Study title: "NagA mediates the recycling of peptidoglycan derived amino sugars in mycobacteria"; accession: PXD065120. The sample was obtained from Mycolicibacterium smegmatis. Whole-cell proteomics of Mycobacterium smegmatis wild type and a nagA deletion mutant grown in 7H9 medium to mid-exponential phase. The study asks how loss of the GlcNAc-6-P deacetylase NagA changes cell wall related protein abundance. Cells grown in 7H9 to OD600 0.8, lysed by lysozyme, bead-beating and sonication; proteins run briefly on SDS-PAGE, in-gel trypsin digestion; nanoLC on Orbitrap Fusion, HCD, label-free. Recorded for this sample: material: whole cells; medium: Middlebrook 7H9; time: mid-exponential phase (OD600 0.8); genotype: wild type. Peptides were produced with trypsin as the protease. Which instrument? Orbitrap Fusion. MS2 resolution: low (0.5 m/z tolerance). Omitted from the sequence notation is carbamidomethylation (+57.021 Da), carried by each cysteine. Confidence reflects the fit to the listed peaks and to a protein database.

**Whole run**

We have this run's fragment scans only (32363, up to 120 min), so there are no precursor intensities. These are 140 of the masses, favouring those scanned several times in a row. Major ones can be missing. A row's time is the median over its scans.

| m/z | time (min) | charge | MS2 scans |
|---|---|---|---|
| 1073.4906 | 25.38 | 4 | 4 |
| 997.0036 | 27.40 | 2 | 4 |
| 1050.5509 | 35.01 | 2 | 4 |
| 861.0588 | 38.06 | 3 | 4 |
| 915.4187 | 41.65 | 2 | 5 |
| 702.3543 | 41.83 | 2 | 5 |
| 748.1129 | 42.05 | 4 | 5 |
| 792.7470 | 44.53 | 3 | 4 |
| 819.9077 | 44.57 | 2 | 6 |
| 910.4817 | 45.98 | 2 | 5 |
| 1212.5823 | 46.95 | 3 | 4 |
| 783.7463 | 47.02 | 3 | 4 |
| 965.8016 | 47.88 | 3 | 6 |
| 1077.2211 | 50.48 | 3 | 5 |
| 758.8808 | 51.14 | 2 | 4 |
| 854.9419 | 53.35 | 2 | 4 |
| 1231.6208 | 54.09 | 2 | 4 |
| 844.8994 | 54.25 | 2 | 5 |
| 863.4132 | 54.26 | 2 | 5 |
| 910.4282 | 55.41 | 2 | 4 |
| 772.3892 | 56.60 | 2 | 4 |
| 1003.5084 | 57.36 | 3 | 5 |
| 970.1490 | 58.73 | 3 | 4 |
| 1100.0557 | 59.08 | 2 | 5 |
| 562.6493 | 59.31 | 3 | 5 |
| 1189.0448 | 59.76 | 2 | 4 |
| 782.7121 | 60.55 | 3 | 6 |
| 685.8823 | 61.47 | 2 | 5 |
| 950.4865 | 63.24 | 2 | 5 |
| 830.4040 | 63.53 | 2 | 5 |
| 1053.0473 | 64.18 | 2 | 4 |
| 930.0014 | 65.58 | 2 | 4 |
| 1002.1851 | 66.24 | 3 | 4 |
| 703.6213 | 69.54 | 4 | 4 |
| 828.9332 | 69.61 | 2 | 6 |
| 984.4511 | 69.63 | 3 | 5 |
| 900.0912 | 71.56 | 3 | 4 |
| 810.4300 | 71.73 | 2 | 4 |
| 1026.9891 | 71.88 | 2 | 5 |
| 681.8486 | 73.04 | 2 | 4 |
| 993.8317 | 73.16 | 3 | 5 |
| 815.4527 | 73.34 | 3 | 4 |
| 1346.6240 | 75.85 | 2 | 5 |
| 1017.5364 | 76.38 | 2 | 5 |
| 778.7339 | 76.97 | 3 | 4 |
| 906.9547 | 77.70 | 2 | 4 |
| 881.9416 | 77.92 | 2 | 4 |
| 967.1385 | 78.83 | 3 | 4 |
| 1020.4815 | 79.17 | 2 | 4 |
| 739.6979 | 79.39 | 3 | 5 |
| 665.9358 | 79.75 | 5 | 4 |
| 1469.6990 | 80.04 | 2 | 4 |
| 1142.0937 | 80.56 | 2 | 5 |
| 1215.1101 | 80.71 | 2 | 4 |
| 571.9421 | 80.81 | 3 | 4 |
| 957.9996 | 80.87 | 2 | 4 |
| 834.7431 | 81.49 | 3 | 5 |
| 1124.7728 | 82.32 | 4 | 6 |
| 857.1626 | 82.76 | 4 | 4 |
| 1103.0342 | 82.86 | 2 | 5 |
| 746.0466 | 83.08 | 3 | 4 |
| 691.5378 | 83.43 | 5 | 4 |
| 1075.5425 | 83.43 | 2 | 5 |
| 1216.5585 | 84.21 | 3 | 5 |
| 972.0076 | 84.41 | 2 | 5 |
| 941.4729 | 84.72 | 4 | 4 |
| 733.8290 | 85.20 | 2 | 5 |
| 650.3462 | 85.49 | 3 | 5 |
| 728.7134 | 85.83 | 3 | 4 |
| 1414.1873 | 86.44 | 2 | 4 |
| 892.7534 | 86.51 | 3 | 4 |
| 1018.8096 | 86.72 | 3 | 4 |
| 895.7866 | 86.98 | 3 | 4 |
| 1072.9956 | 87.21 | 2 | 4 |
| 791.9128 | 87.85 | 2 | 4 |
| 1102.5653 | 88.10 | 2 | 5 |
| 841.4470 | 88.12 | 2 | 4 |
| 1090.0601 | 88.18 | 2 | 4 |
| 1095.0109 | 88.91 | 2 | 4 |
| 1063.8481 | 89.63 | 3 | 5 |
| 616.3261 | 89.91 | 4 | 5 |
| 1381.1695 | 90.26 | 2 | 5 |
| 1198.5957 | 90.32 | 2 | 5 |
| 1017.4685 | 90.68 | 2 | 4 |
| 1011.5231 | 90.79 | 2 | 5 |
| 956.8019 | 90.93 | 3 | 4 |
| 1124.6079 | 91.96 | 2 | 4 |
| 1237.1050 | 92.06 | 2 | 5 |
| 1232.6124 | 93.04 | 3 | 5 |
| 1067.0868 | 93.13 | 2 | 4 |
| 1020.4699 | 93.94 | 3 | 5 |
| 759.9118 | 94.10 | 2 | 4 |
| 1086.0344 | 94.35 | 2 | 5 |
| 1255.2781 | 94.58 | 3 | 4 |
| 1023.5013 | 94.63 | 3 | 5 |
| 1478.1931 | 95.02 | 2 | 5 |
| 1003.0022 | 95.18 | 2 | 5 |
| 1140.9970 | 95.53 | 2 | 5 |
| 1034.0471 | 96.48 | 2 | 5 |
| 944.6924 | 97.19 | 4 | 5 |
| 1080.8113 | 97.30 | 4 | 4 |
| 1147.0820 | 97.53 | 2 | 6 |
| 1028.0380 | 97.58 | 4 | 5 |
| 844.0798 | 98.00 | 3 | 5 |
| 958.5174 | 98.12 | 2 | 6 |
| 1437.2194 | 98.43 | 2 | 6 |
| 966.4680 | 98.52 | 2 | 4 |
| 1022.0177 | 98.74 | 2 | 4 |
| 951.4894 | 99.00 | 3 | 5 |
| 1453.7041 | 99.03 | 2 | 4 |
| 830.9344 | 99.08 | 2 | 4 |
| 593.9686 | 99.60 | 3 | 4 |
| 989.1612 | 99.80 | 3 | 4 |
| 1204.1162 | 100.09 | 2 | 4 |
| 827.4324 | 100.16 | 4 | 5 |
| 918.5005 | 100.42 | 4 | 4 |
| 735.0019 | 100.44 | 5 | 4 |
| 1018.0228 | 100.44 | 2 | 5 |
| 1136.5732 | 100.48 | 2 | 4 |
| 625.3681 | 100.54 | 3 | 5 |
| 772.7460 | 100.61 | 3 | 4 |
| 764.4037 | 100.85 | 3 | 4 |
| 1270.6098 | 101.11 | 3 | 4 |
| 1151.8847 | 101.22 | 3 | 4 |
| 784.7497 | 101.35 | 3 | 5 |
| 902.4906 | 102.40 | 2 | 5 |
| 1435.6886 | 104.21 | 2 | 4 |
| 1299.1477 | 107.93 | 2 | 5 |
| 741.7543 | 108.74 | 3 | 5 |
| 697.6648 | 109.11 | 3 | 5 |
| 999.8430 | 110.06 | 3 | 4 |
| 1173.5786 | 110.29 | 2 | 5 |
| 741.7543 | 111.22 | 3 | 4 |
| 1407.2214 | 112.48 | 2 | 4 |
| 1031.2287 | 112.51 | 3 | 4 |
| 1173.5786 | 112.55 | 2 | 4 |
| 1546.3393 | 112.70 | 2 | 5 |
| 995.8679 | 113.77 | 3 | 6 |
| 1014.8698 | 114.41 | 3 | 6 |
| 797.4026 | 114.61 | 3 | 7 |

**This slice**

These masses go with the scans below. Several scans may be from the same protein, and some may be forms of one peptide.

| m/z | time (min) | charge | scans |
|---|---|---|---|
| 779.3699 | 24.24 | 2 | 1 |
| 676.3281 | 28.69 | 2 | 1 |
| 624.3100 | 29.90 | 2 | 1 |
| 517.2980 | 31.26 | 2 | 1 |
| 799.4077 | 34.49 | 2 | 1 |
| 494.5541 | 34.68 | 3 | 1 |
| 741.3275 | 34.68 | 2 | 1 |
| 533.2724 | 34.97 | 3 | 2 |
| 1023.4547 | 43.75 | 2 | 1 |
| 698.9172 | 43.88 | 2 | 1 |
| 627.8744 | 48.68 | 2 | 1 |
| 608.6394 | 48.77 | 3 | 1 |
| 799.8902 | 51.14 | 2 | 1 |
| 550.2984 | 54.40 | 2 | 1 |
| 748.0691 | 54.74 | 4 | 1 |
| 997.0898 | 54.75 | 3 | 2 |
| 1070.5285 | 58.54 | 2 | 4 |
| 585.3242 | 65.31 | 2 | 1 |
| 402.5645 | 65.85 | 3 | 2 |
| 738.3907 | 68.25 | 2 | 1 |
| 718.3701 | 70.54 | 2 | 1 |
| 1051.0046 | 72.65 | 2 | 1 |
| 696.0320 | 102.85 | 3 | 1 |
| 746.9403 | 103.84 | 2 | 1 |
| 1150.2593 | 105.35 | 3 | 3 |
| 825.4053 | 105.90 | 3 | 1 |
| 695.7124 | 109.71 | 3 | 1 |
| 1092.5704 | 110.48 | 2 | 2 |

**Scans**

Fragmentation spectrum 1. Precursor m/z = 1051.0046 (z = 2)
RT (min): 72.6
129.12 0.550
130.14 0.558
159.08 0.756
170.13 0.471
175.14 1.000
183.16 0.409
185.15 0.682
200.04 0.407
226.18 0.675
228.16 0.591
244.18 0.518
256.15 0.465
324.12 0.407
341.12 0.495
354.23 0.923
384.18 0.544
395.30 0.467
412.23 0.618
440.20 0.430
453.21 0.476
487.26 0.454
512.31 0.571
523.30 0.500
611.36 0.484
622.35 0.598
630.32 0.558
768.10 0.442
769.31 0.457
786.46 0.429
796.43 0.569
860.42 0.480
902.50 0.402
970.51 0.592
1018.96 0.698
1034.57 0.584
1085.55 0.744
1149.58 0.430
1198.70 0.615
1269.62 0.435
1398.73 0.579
Annotated peaks: y1+ (175.14) | b4+ (412.23) | b6-NH3+ (622.35) | y2-H2O+ (228.16) | y10+ (1034.57) | a5+ (512.31) | a4+ (384.18) | b3+ (341.12) | a6+ (611.36) | y8+ (860.42) | a2+ (256.15) | y5+ (487.26) | y11+ (1149.58)
ID: WPGAQVEALDSSPEM(ox)VAAAR, 90%
Source protein: Trans-aconitate 2-methyltransferase (tam, I7G3M9)

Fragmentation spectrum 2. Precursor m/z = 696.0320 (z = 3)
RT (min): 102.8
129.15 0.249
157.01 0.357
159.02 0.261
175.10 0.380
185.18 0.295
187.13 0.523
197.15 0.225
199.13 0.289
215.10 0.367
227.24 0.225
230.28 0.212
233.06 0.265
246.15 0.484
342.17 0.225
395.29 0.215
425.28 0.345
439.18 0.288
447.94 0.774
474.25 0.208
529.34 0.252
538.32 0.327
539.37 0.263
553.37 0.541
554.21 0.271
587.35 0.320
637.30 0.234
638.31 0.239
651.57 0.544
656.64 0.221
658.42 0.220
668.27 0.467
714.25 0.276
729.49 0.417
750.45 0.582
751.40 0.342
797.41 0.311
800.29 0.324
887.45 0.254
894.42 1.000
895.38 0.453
Annotated peaks: y7+ (894.42) | y7++ (447.94) | b7+ (750.45) | y4+ (553.37) | y5+ (668.27) | y7+ iso1 (895.38) | y1+ (175.10) | y1-H2O+ (157.01) | b7+ iso1 (751.40) | b5+ (538.32) | y6+ (797.41) | b4+ (439.18)
ID: LPLDVLVVASANPEDYTNR, 99%
Source protein: Magnesium chelatase (MSMEG_5512, A0R3L1)

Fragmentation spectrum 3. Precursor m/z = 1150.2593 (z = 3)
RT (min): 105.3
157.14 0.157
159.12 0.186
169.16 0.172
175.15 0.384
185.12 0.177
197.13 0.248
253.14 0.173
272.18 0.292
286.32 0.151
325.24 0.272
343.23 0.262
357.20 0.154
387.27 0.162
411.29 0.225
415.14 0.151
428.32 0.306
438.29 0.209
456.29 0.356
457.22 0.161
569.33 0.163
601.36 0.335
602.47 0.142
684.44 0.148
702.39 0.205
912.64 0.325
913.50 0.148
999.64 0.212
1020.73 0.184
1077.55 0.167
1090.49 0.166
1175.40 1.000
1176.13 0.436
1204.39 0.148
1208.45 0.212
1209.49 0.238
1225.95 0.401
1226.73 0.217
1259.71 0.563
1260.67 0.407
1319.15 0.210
Annotated peaks: y22++ (1175.40) | y11+ (1259.71) | y11+ iso1 (1260.67) | y23++ or b23++ (1225.95) | y1+ (175.15) | b5+ (456.29) | y5+ (601.36) | y8+ (912.64) | a5+ (428.32) | b4-H2O+ (325.24) | b4+ (343.23) | y9+ or b9+ (999.64) | y24++ (1319.15) | b5-H2O+ (438.29) | y6+ (702.39) | immonium W (159.12) | y19++ (1020.73) | b2+ (185.12) | y4++ (253.14) | b6+ (569.33) | a2+ or y1-H2O+ (157.14) | y3-H2O+ (357.20) | b3+ (286.32) | b7+ (684.44) | y8+ iso1 (913.50) | y5+ iso1 (602.47)
ID: ALTGLLDEWTPVIAGSELGEHPYSPITPESIR, 99%
Source protein: Magnesium chelatase (MSMEG_5512, A0R3L1)

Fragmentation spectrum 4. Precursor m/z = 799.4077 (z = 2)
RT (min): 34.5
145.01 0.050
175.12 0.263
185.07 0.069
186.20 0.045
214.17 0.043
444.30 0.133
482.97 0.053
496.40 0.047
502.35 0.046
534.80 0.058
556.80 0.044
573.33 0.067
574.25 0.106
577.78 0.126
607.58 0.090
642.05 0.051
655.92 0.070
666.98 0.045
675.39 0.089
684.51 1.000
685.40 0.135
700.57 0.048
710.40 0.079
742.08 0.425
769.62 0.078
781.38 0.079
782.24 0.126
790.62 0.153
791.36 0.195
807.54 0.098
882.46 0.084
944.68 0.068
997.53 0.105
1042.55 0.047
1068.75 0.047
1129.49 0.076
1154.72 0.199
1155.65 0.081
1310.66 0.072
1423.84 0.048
Annotated peaks: y12++ (684.51) | y13++ (742.08) | y1+ (175.12) | y10+ (1154.72) | b7+ (791.36) | precursor-H2O++ (790.62) | b4+ (444.30) | y10++ (577.78) | b11++ (574.25) | y7+ (807.54) | y5+ (607.58) | y12-H2O++ (675.39) | y10+ iso1 (1155.65) | b11-H2O+ (1129.49) | y8+ (944.68) | b13+ (1423.84) | b9++ (496.40) | b2-NH3+ (214.17)
ID: DDGRPLHAEVGYIR, 99%
Source protein: Peroxynitrite isomerase 1 (MSMEG_6574, A0R6J8)

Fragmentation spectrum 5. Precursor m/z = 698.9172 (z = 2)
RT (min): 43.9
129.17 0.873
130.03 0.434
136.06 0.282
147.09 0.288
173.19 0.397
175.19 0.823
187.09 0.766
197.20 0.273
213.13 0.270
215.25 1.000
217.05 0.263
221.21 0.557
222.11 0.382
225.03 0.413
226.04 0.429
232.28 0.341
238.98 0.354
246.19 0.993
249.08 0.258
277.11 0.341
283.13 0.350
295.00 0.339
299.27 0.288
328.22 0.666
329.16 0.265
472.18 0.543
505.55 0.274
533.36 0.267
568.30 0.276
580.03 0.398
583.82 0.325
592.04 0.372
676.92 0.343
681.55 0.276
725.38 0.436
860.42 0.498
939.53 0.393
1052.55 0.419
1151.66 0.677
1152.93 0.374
Annotated peaks: b2+ (215.25) | y2+ (246.19) | y1+ (175.19) | a2+ (187.09) | b10+ (1151.66) | b3+ (328.22) | y4+ (472.18) | y10++ (592.04) | b2-H2O+ (197.20)
ID: TLIITINRPEAR, 90%
Source protein: Carnitinyl-CoA dehydratase (MSMEG_2227, A0QUJ1)

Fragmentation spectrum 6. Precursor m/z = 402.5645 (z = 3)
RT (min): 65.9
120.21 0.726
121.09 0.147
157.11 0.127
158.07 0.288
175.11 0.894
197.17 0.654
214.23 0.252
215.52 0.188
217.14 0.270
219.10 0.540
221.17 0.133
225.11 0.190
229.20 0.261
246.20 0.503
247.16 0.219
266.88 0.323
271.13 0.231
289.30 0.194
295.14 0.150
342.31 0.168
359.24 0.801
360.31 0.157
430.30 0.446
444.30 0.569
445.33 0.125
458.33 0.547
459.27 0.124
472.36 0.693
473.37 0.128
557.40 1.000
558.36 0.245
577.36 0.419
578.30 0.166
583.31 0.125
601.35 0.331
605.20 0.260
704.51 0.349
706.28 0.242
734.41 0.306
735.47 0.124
Annotated peaks: y1+ (175.11) | y3+ (359.24) | immonium F (120.21) | y4+ (472.36) | b2-NH3+ (197.17) | b4+ (458.33) | y2+ (246.20) | y5+ (601.35) | b6+ (734.41) | y1-NH3+ (158.07) | y2-NH3+ (229.20) | b5+ (605.20) | b2+ (214.23) | y3-NH3+ (342.31) | y3+ iso1 (360.31) | y4+ iso1 (473.37) | y1-H2O+ (157.11) | b6+ iso1 (735.47) | b4+ iso1 (459.27)
ID: GRPFFELLAR, 99%
Source protein: Trans-aconitate 2-methyltransferase (tam, I7G3M9)

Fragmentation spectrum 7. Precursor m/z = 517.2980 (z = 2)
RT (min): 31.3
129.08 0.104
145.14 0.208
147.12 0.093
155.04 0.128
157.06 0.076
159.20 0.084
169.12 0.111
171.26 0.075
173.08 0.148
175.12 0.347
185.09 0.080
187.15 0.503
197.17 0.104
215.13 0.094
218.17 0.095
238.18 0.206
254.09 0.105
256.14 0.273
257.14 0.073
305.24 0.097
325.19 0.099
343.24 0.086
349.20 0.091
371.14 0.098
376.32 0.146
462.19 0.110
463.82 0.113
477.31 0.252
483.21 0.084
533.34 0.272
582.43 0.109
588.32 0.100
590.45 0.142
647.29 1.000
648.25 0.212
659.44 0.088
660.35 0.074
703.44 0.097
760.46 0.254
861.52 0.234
Annotated peaks: y7+ (647.29) | b3-H2O+ (256.14) | y8+ (760.46) | y5+ (477.31) | y9+ (861.52) | y7+ iso1 (648.25) | a2+ (145.14) | b2+ (173.08) | y4+ (376.32) | y6+ (590.45) | b2-H2O+ (155.04) | y1-H2O+ (129.08) | y3+ (305.24) | y2+ (218.17) | y1+ (147.12)
ID: ATTIGLTASAK, 99%
Source protein: Peroxynitrite isomerase 1 (MSMEG_6574, A0R6J8)

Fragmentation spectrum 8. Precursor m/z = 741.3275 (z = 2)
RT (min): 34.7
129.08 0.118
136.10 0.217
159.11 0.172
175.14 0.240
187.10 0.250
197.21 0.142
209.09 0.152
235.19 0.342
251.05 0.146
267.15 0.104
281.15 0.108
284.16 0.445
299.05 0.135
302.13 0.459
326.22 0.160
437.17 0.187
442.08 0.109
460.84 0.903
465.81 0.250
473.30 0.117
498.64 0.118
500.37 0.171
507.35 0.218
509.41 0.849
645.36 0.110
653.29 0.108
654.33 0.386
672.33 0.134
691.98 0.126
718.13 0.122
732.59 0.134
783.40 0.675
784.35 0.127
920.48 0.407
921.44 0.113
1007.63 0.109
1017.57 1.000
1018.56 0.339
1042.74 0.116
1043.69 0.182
Annotated peaks: y9+ (1017.57) | y8++ (460.84) | y9++ (509.41) | y7+ (783.40) | b3+ (302.13) | b3-H2O+ (284.16) | y8+ (920.48) | y6+ (654.33) | y9+ iso1 (1018.56) | b2+ (187.10) | y1+ (175.14) | y5+ (507.35) | immonium Y (136.10) | a4+ (437.17) | a2+ (159.11) | y9-H2O++ (500.37) | precursor-H2O++ (732.59) | y7+ iso1 (784.35) | y12++ (691.98) | y8+ iso1 (921.44)
ID: VSDYPHEFSGGMR, 99%
Source protein: Oligopeptide/dipeptide ABC transporter, ATPase subunit (MSMEI_0624, I7F683)

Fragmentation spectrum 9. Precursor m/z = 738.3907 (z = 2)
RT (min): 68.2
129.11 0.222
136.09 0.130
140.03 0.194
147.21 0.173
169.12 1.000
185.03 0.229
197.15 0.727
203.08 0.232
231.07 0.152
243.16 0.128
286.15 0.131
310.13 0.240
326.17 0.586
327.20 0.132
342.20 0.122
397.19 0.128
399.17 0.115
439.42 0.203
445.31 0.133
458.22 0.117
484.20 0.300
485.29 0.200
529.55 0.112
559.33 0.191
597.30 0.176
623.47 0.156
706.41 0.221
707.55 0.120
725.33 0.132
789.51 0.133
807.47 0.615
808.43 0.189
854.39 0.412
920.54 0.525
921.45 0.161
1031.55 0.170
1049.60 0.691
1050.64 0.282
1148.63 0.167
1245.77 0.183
Annotated peaks: y9+ (1049.60) | y7+ (807.47) | y8+ (920.54) | y9+ iso1 (1050.64) | b3-H2O+ (310.13) | a2+ (203.08) | y1-H2O+ (129.11) | y6+ (706.41) | y5+ (559.33) | y7+ iso1 (808.43) | y11+ (1245.77) | y1+ (147.21) | b9+ (1031.55) | y10+ (1148.63) | y8+ iso1 (921.45) | y11++ (623.47) | b2+ (231.07) | y4+ (445.31) | y7-H2O+ (789.51) | y6+ iso1 (707.55) | a4+ (399.17)
ID: ETPVELTFNQVAK, 99%
Source protein: Transcription termination/antitermination protein NusG (nusG, A0QS44)

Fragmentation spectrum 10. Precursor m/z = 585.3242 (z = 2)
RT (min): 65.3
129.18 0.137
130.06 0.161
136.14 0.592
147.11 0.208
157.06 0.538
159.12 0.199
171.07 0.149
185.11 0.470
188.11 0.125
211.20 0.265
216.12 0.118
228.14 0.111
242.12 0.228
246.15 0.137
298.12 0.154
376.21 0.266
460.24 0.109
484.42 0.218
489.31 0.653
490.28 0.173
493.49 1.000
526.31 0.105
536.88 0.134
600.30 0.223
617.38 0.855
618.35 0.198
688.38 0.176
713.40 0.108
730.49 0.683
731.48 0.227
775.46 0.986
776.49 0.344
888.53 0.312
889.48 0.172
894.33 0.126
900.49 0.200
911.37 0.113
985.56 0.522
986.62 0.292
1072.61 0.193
Annotated peaks: y9++ (493.49) | y7+ (775.46) | a2+ (157.06) | y9+ (985.56) | b2+ (185.11) | y7+ iso1 (776.49) | y8+ (888.53) | y9+ iso1 (986.62) | y9-H2O++ (484.42) | y1+ (147.11) | y10+ (1072.61) | y6+ (688.38) | y8+ iso1 (889.48) | y1-NH3+ (130.06) | y2+ (246.15) | y1-H2O+ (129.18) | y10++ (536.88) | y2-H2O+ (228.14) | y4+ (460.24)
ID: PSPLSLDDVVK, 99%
Source protein: Transcription termination/antitermination protein NusG (nusG, A0QS44)

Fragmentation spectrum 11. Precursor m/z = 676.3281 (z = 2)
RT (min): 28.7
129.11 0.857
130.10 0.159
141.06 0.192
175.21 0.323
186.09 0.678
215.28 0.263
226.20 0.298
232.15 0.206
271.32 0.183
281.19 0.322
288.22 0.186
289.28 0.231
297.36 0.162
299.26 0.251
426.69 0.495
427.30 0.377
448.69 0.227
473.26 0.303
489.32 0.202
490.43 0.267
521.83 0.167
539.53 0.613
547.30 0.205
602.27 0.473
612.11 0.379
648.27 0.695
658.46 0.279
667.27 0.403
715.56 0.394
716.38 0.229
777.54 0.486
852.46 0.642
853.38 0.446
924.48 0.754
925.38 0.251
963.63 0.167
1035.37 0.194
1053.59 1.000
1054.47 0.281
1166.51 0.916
Annotated peaks: y9+ (1053.59) | y10+ (1166.51) | y8+ (924.48) | y6+ (648.27) | b2+ (186.09) | y7+ (777.54) | precursor-H2O++ (667.27) | y1+ (175.21) | b3-H2O+ (281.19) | y9+ iso1 (1054.47) | y4+ (490.43) | y2-NH3+ (215.28) | b3+ (299.26) | y8+ iso1 (925.38) | y2+ (232.15) | y5+ (547.30) | y9-H2O+ (1035.37) | a3+ (271.32) | a9+ (963.63)
ID: GKLEFETGEEGR, 99%
Source protein: Magnesium chelatase (MSMEG_5512, A0R3L1)

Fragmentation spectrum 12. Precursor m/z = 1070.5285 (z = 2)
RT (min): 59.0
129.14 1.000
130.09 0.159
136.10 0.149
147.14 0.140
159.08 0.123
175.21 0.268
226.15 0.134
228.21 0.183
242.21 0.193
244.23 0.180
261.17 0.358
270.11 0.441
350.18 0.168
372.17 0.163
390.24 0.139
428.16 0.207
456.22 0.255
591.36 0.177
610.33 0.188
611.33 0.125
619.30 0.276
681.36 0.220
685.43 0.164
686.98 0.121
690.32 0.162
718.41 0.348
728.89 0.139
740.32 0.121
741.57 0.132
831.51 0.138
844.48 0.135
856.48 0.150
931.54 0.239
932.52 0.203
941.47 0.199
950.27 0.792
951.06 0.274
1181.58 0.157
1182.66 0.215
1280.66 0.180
Annotated peaks: y1-H2O+ (129.14) | y16++ (950.27) | y2+ (261.17) | y8+ or a8+ (931.54) | y6+ (681.36) | b8-H2O+ (941.47) | b2+ (242.21) | y5+ (610.33) | y2-NH3+ (244.23) | y11+ (1280.66) | y10++ (591.36) | y3-H2O+ (372.17) | y10+ (1181.58) | immonium Y (136.10) | y1+ (147.14) | y3+ (390.24) | y7+ (844.48) | immonium W (159.08)
ID: LKPGDWYVIHSYAGYENK, 99%
Source protein: Transcription termination/antitermination protein NusG (nusG, A0QS44)

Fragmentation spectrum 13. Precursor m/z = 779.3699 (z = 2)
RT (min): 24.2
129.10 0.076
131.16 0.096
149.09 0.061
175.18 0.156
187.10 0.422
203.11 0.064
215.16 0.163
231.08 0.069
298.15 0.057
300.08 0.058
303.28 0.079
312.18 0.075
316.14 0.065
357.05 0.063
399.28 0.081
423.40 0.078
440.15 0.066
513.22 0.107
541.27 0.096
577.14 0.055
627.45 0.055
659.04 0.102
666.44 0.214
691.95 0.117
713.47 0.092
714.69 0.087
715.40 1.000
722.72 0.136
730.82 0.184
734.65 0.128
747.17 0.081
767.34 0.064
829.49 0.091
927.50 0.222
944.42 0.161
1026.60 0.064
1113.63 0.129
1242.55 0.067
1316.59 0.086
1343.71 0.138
Annotated peaks: a2+ (187.10) | y7+ (927.50) | y5+ (666.44) | b2+ (215.16) | y1+ (175.18) | y11+ (1343.71) | y9+ (1113.63) | y2+ (303.28) | y3-NH3+ (423.40) | y10+ (1242.55) | b3+ (316.14) | y8+ (1026.60) | y6+ (767.34) | b3-H2O+ (298.15)
ID: TITESVCTPEHQR, 99%
Source protein: Acyl-CoA dehydrogenase (MSMEG_5907, A0R4P5)

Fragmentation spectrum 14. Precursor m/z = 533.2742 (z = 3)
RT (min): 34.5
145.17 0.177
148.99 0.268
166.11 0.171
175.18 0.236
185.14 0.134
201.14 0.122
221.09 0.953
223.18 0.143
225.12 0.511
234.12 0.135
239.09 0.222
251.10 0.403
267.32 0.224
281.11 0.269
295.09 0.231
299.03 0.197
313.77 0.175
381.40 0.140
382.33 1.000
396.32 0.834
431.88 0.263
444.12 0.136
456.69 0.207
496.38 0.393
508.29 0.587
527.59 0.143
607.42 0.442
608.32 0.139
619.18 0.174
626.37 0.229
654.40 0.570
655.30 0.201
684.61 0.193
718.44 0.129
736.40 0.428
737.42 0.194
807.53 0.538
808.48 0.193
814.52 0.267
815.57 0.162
The same neutral mass as scan 4, in a different charge state and at about the same time. Shared peaks include that scan's b4+, b9++, y1+, y5+, y7+ and y12++.
Annotated peaks: b7++ (396.32) | y4+ (508.29) | b6+ (654.40) | y7+ (807.53) | y5+ (607.42) | y6+ (736.40) | b9++ (496.38) | y1+ (175.18) | a6+ (626.37) | y12+++ (456.69) | b6+ iso1 (655.30) | y6+ iso1 (737.42) | y12++ (684.61) | y7+ iso1 (808.48) | precursor-H2O+++ (527.59) | y5+ iso1 (608.32) | b4+ (444.12) | y6-H2O+ (718.44)
ID: DDGRPLHAEVGYIR, 99%
Source protein: Peroxynitrite isomerase 1 (MSMEG_6574, A0R6J8)

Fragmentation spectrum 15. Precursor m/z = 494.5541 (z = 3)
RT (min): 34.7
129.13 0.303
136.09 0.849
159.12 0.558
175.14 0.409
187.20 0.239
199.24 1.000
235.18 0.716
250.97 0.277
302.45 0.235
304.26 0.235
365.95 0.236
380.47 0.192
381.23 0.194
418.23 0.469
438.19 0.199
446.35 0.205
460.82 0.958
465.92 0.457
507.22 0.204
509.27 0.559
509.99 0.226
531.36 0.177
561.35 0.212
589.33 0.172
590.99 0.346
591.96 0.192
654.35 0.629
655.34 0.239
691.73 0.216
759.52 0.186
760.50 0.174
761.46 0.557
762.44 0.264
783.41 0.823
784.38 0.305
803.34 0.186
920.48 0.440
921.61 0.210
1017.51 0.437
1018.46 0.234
Same neutral mass as scan 8, in a different charge state and at about the same time. The peaks in common include that scan's y1+, y5+, y7+, y8+, y8++, y9+, y9++ and y12++.
Annotated peaks: y8++ (460.82) | immonium Y (136.09) | y7+ (783.41) | y6+ or b12++ (654.35) | y9++ (509.27) | a2+ (159.12) | y8+ (920.48) | y9+ (1017.51) | y1+ (175.14) | y10++ (590.99) | y7+ iso1 (784.38) | b2+ (187.20) | y9+ iso1 (1018.46) | y12++ (691.73) | y8+ iso1 (921.61) | y5+ (507.22)
ID: VSDYPHEFSGGMR, 99%
Source protein: Oligopeptide/dipeptide ABC transporter, ATPase subunit (MSMEI_0624, I7F683)

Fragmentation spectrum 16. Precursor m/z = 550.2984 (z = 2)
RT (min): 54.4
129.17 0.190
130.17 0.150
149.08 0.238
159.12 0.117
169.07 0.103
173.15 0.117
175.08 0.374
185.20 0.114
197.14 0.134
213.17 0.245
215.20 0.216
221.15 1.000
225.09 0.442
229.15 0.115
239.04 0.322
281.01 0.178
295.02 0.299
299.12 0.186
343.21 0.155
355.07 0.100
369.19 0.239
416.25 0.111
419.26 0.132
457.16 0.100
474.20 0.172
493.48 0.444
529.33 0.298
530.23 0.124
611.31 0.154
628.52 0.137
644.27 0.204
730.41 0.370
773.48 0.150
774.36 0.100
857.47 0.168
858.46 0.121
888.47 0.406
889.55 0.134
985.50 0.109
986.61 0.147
Annotated peaks: b2-H2O+ (225.09) | y1+ (175.08) | y4+ (529.33) | a2+ (215.20) | y8+ (857.47) | y3+ (343.21) | y5-NH3+ (611.31) | y4+ iso1 (530.23) | immonium W (159.12) | y2-NH3+ (229.15)
ID: ELGATVWPAR, 95%
Source protein: Glycerol operon regulatory protein (MSMEG_2125, A0QU95)

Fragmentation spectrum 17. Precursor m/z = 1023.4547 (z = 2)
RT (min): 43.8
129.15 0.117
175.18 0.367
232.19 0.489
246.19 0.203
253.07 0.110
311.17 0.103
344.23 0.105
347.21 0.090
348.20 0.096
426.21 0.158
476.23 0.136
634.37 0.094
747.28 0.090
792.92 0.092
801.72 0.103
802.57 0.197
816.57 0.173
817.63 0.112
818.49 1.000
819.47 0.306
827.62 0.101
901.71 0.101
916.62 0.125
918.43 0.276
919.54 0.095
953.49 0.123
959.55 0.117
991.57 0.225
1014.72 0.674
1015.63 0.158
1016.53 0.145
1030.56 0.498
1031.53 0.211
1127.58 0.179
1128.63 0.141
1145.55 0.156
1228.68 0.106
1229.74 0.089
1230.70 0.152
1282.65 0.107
Annotated peaks: y8+ (818.49) | precursor-H2O++ (1014.72) | y10+ (1030.56) | y1+ (175.18) | y8+ iso1 (819.47) | y10+ iso1 (1031.53) | y11-H2O+ (1127.58) | b3+ (426.21) | y11+ (1145.55) | y11-H2O+ iso1 (1128.63) | y4+ (476.23) | y12+ (1282.65) | b10+ (1228.68) | b2+ (311.17) | y6+ (634.37) | b6-NH3+ (747.28) | b10+ iso1 (1229.74)
ID: M(ox)YDQPIHDPDPSASPGFR, 99%
Source protein: HpcH/HpaI aldolase/citrate lyase family protein, putative (MSMEG_2667, A0QVR7)

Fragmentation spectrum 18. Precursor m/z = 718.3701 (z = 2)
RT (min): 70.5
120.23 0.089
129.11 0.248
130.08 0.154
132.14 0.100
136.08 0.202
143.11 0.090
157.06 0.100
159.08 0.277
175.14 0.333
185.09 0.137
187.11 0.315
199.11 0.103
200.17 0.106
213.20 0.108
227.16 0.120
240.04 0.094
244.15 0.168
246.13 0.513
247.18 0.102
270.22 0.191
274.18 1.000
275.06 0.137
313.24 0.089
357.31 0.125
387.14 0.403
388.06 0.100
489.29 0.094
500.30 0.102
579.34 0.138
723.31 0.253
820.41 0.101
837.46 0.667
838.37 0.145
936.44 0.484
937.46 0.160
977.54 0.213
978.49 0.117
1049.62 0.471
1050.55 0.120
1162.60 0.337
Annotated peaks: b2+ (274.18) | y7+ (837.46) | a2+ (246.13) | y8+ (936.44) | y9+ (1049.62) | b3+ (387.14) | y10+ (1162.60) | y1+ (175.14) | immonium W (159.08) | y6+ (723.31) | immonium Y (136.08) | y8+ iso1 (937.46) | y7+ iso1 (838.37) | y9+ iso1 (1050.55) | b4+ (500.30) | y7-NH3+ (820.41) | y1-H2O+ (157.06) | b3+ iso1 (388.06)
ID: SWLLVNGAQYER, 99%
Source protein: HpcH/HpaI aldolase/citrate lyase family protein, putative (MSMEG_2667, A0QVR7)

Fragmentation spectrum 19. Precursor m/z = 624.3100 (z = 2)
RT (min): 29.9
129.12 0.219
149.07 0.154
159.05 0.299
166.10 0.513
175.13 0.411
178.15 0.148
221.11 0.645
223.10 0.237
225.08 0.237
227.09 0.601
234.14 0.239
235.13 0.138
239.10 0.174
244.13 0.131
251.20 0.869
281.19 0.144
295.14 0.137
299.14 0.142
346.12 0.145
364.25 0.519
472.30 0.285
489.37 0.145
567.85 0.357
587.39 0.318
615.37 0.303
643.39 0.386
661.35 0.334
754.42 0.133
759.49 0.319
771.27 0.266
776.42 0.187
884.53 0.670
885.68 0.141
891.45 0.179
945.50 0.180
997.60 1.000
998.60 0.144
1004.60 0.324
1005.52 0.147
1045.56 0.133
Annotated peaks: b2-NH3+ (227.09) | y1+ (175.13) | y5+ (661.35) | y8+ (1004.60) | b7+ (759.49) | b5+ (587.39) | precursor-H2O++ (615.37) | immonium W (159.05) | b4+ (472.30) | y6+ (776.42) | b8+ (945.50) | y7+ (891.45) | y8+ iso1 (1005.52) | y3+ (489.37) | a9+ (1045.56) | b2+ (244.13)
ID: SRLDDTAWQR, 99%
Source protein: Trans-aconitate 2-methyltransferase (tam, I7G3M9)

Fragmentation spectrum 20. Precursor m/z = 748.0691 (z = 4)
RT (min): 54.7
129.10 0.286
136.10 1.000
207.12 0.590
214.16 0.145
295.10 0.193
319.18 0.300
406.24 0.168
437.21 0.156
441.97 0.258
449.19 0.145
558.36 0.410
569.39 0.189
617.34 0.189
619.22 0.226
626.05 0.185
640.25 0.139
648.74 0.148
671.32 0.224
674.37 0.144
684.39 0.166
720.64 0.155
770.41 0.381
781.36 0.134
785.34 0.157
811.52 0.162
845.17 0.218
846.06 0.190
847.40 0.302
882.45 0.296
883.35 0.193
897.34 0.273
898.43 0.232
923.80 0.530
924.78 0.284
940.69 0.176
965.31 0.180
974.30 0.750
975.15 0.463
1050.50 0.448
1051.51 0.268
Annotated peaks: immonium Y (136.10) | a2+ (207.12) | y9+ (1050.50) | y2+ (319.18) | y7+ (882.45) | b8+ (897.34) | y9+ iso1 (1051.51) | y7++ (441.97) | b6+ (671.32) | y7+ iso1 (883.35) | y17++ (965.31) | y6+ (785.34) | b8++ (449.19)
ID: AYGIHEPEYSNDDPDHVPAPSDTYHY, 90%
Source protein: HpcH/HpaI aldolase/citrate lyase family protein, putative (MSMEG_2667, A0QVR7)

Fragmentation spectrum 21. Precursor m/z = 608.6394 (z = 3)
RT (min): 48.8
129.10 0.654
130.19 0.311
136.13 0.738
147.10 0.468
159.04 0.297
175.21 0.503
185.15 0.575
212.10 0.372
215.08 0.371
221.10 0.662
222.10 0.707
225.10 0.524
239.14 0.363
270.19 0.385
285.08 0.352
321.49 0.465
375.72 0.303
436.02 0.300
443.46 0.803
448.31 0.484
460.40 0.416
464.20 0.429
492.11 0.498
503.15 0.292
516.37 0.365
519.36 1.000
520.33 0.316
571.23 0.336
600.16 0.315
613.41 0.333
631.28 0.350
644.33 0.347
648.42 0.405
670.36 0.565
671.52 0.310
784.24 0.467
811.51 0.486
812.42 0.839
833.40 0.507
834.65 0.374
Annotated peaks: y5+ (519.36) | y1+ (175.21) | y4+ (448.31) | y14++ (784.24) | y12+++ (436.02) | b4-NH3+ (503.15)
ID: EQFDRPIGSFQAVSSR, 75%; alternatively another sequence or form, 25%
Source protein: Acyl-CoA dehydrogenase (MSMEG_5907, A0R4P5), if the peptide is right

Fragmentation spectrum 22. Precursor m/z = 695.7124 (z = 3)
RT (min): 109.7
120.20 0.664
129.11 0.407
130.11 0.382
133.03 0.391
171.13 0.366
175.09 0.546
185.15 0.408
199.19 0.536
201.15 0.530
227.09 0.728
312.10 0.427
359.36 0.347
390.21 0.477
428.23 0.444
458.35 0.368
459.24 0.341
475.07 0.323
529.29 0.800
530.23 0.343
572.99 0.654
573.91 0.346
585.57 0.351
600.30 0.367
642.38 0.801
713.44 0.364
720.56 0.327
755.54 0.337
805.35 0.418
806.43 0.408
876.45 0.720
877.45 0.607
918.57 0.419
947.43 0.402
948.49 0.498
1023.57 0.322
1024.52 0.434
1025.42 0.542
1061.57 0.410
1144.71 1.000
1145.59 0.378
Annotated peaks: y10+ (1144.71) | y6+ (642.38) | y5+ (529.29) | y10++ (572.99) | y1+ (175.09) | y8+ (918.57) | y10+ iso1 (1145.59) | y4+ (458.35) | y3+ (359.36) | y5+ iso1 (530.23) | y7+ (755.54)
ID: QEAELAAEVPEYLLAVLAR, 99%
Source protein: Magnesium chelatase (MSMEG_5512, A0R3L1)

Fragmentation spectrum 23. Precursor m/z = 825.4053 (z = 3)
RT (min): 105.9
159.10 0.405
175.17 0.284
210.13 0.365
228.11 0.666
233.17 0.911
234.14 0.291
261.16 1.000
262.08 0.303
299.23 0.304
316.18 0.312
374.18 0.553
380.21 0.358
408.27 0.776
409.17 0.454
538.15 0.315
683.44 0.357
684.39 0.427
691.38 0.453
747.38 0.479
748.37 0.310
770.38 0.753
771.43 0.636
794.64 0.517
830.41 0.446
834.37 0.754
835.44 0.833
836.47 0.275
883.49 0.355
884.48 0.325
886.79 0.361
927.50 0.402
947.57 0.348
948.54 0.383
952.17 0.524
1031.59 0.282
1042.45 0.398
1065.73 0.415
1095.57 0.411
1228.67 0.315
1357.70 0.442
Annotated peaks: b3-H2O+ (228.11) | y17++ (952.17) | y14++ (794.64) | y6+ (691.38) | y12+ (1357.70) | y20++ (1065.73) | b2+ (159.10) | y8+ (927.50) | y9+ (1042.45) | y16++ (886.79) | y11+ (1228.67) | y1+ (175.17)
ID: GTSVGGIMLAMVESVDHVTETANR, 90%
Source protein: HpcH/HpaI aldolase/citrate lyase family protein, putative (MSMEG_2667, A0QVR7)

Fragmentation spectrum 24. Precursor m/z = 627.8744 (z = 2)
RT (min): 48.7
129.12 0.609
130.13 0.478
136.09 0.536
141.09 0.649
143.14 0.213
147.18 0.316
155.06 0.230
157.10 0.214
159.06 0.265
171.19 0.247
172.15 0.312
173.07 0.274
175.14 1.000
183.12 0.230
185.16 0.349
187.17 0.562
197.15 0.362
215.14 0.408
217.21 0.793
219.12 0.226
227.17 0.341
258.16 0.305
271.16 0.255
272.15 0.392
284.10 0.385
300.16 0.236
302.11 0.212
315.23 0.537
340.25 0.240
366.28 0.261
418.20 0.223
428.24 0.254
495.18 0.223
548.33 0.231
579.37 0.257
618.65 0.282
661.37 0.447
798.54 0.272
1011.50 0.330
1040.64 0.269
Annotated peaks: y1-H2O+ (129.12) | a2+ (187.17) | b2+ (215.14) | b2-H2O+ (197.15) | y1+ (147.18) | a3+ (258.16) | precursor-H2O++ (618.65) | y8+ (798.54) | y11+ (1040.64) | y9++ (428.24) | y4+ (418.20)
ID: ITANGPLAVAVTK, 90%
Source protein: Carnitinyl-CoA dehydratase (MSMEG_2227, A0QUJ1)

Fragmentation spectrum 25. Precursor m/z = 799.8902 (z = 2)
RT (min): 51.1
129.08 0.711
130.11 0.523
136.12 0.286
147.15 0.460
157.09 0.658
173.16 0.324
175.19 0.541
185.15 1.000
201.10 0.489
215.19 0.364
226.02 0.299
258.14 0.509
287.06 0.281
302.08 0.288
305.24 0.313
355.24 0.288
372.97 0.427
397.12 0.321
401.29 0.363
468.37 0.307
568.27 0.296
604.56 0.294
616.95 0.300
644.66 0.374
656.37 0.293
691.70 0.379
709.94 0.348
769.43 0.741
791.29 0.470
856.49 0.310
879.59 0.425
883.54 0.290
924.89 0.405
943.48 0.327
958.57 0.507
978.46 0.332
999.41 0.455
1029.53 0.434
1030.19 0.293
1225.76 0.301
Annotated peaks: b2+ (185.15) | y1-H2O+ (129.08) | a2+ (157.09) | precursor-H2O++ (791.29) | y1+ (147.15) | y9+ (943.48) | y3+ (305.24) | y8+ (856.49) | b5-H2O+ (468.37) | y6+ or b7+ (656.37) | y3-H2O+ (287.06)
ID: LAEATAVSAEFGM(ox)TGK, 90%
Source protein: HpcH/HpaI aldolase/citrate lyase family protein, putative (MSMEG_2667, A0QVR7)

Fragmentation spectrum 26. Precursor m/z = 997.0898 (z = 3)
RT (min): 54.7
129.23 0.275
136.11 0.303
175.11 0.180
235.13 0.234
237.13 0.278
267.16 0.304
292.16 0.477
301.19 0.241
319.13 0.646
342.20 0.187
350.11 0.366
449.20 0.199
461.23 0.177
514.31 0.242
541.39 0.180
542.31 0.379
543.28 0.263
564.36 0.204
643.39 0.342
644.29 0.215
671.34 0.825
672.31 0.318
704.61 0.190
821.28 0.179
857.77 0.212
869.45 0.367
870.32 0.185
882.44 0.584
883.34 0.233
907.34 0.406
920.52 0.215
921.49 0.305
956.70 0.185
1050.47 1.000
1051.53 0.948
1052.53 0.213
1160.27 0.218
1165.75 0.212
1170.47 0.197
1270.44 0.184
Same neutral mass as scan 20, in a different charge state and at about the same time. Shared peaks include scan 20's b6+, b8++, y2+, y7+ and y9+.
Annotated peaks: y9+ (1050.47) | b6+ (671.34) | y2+ (319.13) | y7+ (882.44) | b3+ (292.16) | b5+ (542.31) | a8+ (869.45) | b6+ iso1 (672.31) | immonium Y (136.11) | a5+ (514.31) | y2-H2O+ (301.19) | b2+ (235.13) | y7+ iso1 (883.34) | y20++ (1160.27) | b8++ (449.20)
ID: AYGIHEPEYSNDDPDHVPAPSDTYHY, 90%
Source protein: HpcH/HpaI aldolase/citrate lyase family protein, putative (MSMEG_2667, A0QVR7)

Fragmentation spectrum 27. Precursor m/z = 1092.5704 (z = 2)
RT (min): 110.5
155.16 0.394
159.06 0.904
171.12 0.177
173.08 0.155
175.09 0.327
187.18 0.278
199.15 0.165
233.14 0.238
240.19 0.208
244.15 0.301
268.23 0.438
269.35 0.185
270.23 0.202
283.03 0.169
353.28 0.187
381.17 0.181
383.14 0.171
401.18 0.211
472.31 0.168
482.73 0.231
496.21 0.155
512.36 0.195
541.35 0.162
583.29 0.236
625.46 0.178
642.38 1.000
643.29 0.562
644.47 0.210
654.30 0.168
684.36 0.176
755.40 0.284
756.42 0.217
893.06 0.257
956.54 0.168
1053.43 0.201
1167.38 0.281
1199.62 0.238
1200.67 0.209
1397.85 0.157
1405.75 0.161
Annotated peaks: y5+ (642.38) | immonium W (159.06) | y1+ (175.09) | y6+ (755.40) | a2+ (187.18) | y10+ (1199.62) | b3+ (401.18) | y10+ iso1 (1200.67) | b3-H2O+ (383.14)
ID: DVWPGILGFEDTVIPQLER, 90%
Source protein: Magnesium chelatase (MSMEG_5512, A0R3L1)

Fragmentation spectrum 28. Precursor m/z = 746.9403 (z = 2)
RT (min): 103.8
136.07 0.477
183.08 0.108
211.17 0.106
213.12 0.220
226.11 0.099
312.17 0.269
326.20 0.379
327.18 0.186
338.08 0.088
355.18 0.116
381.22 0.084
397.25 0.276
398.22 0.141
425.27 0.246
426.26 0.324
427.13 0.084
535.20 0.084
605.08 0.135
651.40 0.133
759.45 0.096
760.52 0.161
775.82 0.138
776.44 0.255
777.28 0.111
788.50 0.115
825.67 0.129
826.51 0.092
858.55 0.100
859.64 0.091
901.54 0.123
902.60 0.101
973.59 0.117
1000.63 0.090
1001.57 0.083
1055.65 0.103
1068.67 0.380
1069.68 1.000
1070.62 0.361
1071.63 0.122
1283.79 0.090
Annotated peaks: y10+ (1068.67) | b3+ (326.20) | a4+ (397.25) | b4+ (425.27) | a2+ (183.08) | b2+ (211.17) | y8+ (858.55) | y7+ (759.45) | y10++ (535.20)
ID: LPDVPIVALVETAR, 90%
Source protein: HpcH/HpaI aldolase/citrate lyase family protein, putative (MSMEG_2667, A0QVR7)

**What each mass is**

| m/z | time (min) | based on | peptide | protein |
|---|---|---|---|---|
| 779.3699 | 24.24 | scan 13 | TITESVCTPEHQR | Acyl-CoA dehydrogenase (A0R4P5) |
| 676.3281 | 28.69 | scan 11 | GKLEFETGEEGR | Magnesium chelatase (A0R3L1) |
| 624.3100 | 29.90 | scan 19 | SRLDDTAWQR | tam |
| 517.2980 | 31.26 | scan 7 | ATTIGLTASAK | MSMEG_6574 |
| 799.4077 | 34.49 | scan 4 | DDGRPLHAEVGYIR | MSMEG_6574 |
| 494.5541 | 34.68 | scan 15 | VSDYPHEFSGGMR | Oligopeptide/dipeptide ABC transporter, ATPase subunit (I7F683) |
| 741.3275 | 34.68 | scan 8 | VSDYPHEFSGGMR | Oligopeptide/dipeptide ABC transporter, ATPase subunit (I7F683) |
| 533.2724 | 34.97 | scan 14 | DDGRPLHAEVGYIR | MSMEG_6574 |
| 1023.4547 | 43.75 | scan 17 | M(ox)YDQPIHDPDPSASPGFR | HpcH/HpaI aldolase/citrate lyase family protein, putative (A0QVR7) |
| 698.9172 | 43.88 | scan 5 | TLIITINRPEAR | Carnitinyl-CoA dehydratase (A0QUJ1) |
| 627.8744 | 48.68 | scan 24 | ITANGPLAVAVTK | Carnitinyl-CoA dehydratase (A0QUJ1) |
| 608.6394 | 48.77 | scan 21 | EQFDRPIGSFQAVSSR (uncertain) | Acyl-CoA dehydrogenase (A0R4P5), if the peptide is right |
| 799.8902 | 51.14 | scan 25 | LAEATAVSAEFGM(ox)TGK | HpcH/HpaI aldolase/citrate lyase family protein, putative (A0QVR7) |
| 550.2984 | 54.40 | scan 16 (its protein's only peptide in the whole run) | ELGATVWPAR | Glycerol operon regulatory protein (A0QU95) (rests on one peptide) |
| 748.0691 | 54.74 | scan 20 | AYGIHEPEYSNDDPDHVPAPSDTYHY | HpcH/HpaI aldolase/citrate lyase family protein, putative (A0QVR7) |
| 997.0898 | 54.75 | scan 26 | AYGIHEPEYSNDDPDHVPAPSDTYHY | HpcH/HpaI aldolase/citrate lyase family protein, putative (A0QVR7) |
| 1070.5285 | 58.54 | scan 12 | LKPGDWYVIHSYAGYENK | nusG |
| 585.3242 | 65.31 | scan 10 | PSPLSLDDVVK | nusG |
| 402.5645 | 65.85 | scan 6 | GRPFFELLAR | tam |
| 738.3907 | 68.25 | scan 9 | ETPVELTFNQVAK | nusG |
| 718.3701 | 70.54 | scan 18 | SWLLVNGAQYER | HpcH/HpaI aldolase/citrate lyase family protein, putative (A0QVR7) |
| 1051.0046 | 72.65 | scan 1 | WPGAQVEALDSSPEM(ox)VAAAR | tam |
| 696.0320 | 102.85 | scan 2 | LPLDVLVVASANPEDYTNR | Magnesium chelatase (A0R3L1) |
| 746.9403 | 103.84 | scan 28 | LPDVPIVALVETAR | HpcH/HpaI aldolase/citrate lyase family protein, putative (A0QVR7) |
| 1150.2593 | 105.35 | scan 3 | ALTGLLDEWTPVIAGSELGEHPYSPITPESIR | Magnesium chelatase (A0R3L1) |
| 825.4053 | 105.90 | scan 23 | GTSVGGIMLAMVESVDHVTETANR | HpcH/HpaI aldolase/citrate lyase family protein, putative (A0QVR7) |
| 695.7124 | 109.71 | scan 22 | QEAELAAEVPEYLLAVLAR | Magnesium chelatase (A0R3L1) |
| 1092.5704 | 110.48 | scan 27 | DVWPGILGFEDTVIPQLER | Magnesium chelatase (A0R3L1) |

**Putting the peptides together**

- Scans 1, 6 and 19: 3 peptides of Trans-aconitate 2-methyltransferase (tam, I7G3M9). These scans cover residues 15-24, 51-70 and 210-219 of its 254 residues.
- Scans 2, 3, 11, 22 and 27: 5 peptides of Magnesium chelatase (MSMEG_5512, A0R3L1). These scans cover residues 42-60, 84-115, 217-235, 267-285 and 346-357 of its 461 residues.
- Scans 4, 7 and 14: 2 peptides of Peroxynitrite isomerase 1 (MSMEG_6574, A0R6J8). These scans cover residues 58-71 and 109-119 of its 161 residues.
- Scans 5 and 24: 2 peptides of Carnitinyl-CoA dehydratase (MSMEG_2227, A0QUJ1). These scans cover residues 14-25 and 193-205 of its 254 residues.
- Scans 9, 10 and 12: 3 peptides of Transcription termination/antitermination protein NusG (nusG, A0QS44). These scans cover residues 85-102, 180-190 and 267-279 of its 280 residues.
- Scans 17, 18, 20, 23, 25, 26 and 28: 6 peptides of HpcH/HpaI aldolase/citrate lyase family protein, putative (MSMEG_2667, A0QVR7). These scans cover residues 1-18, 26-37, 100-137, 206-221 and 281-306 of its 306 residues.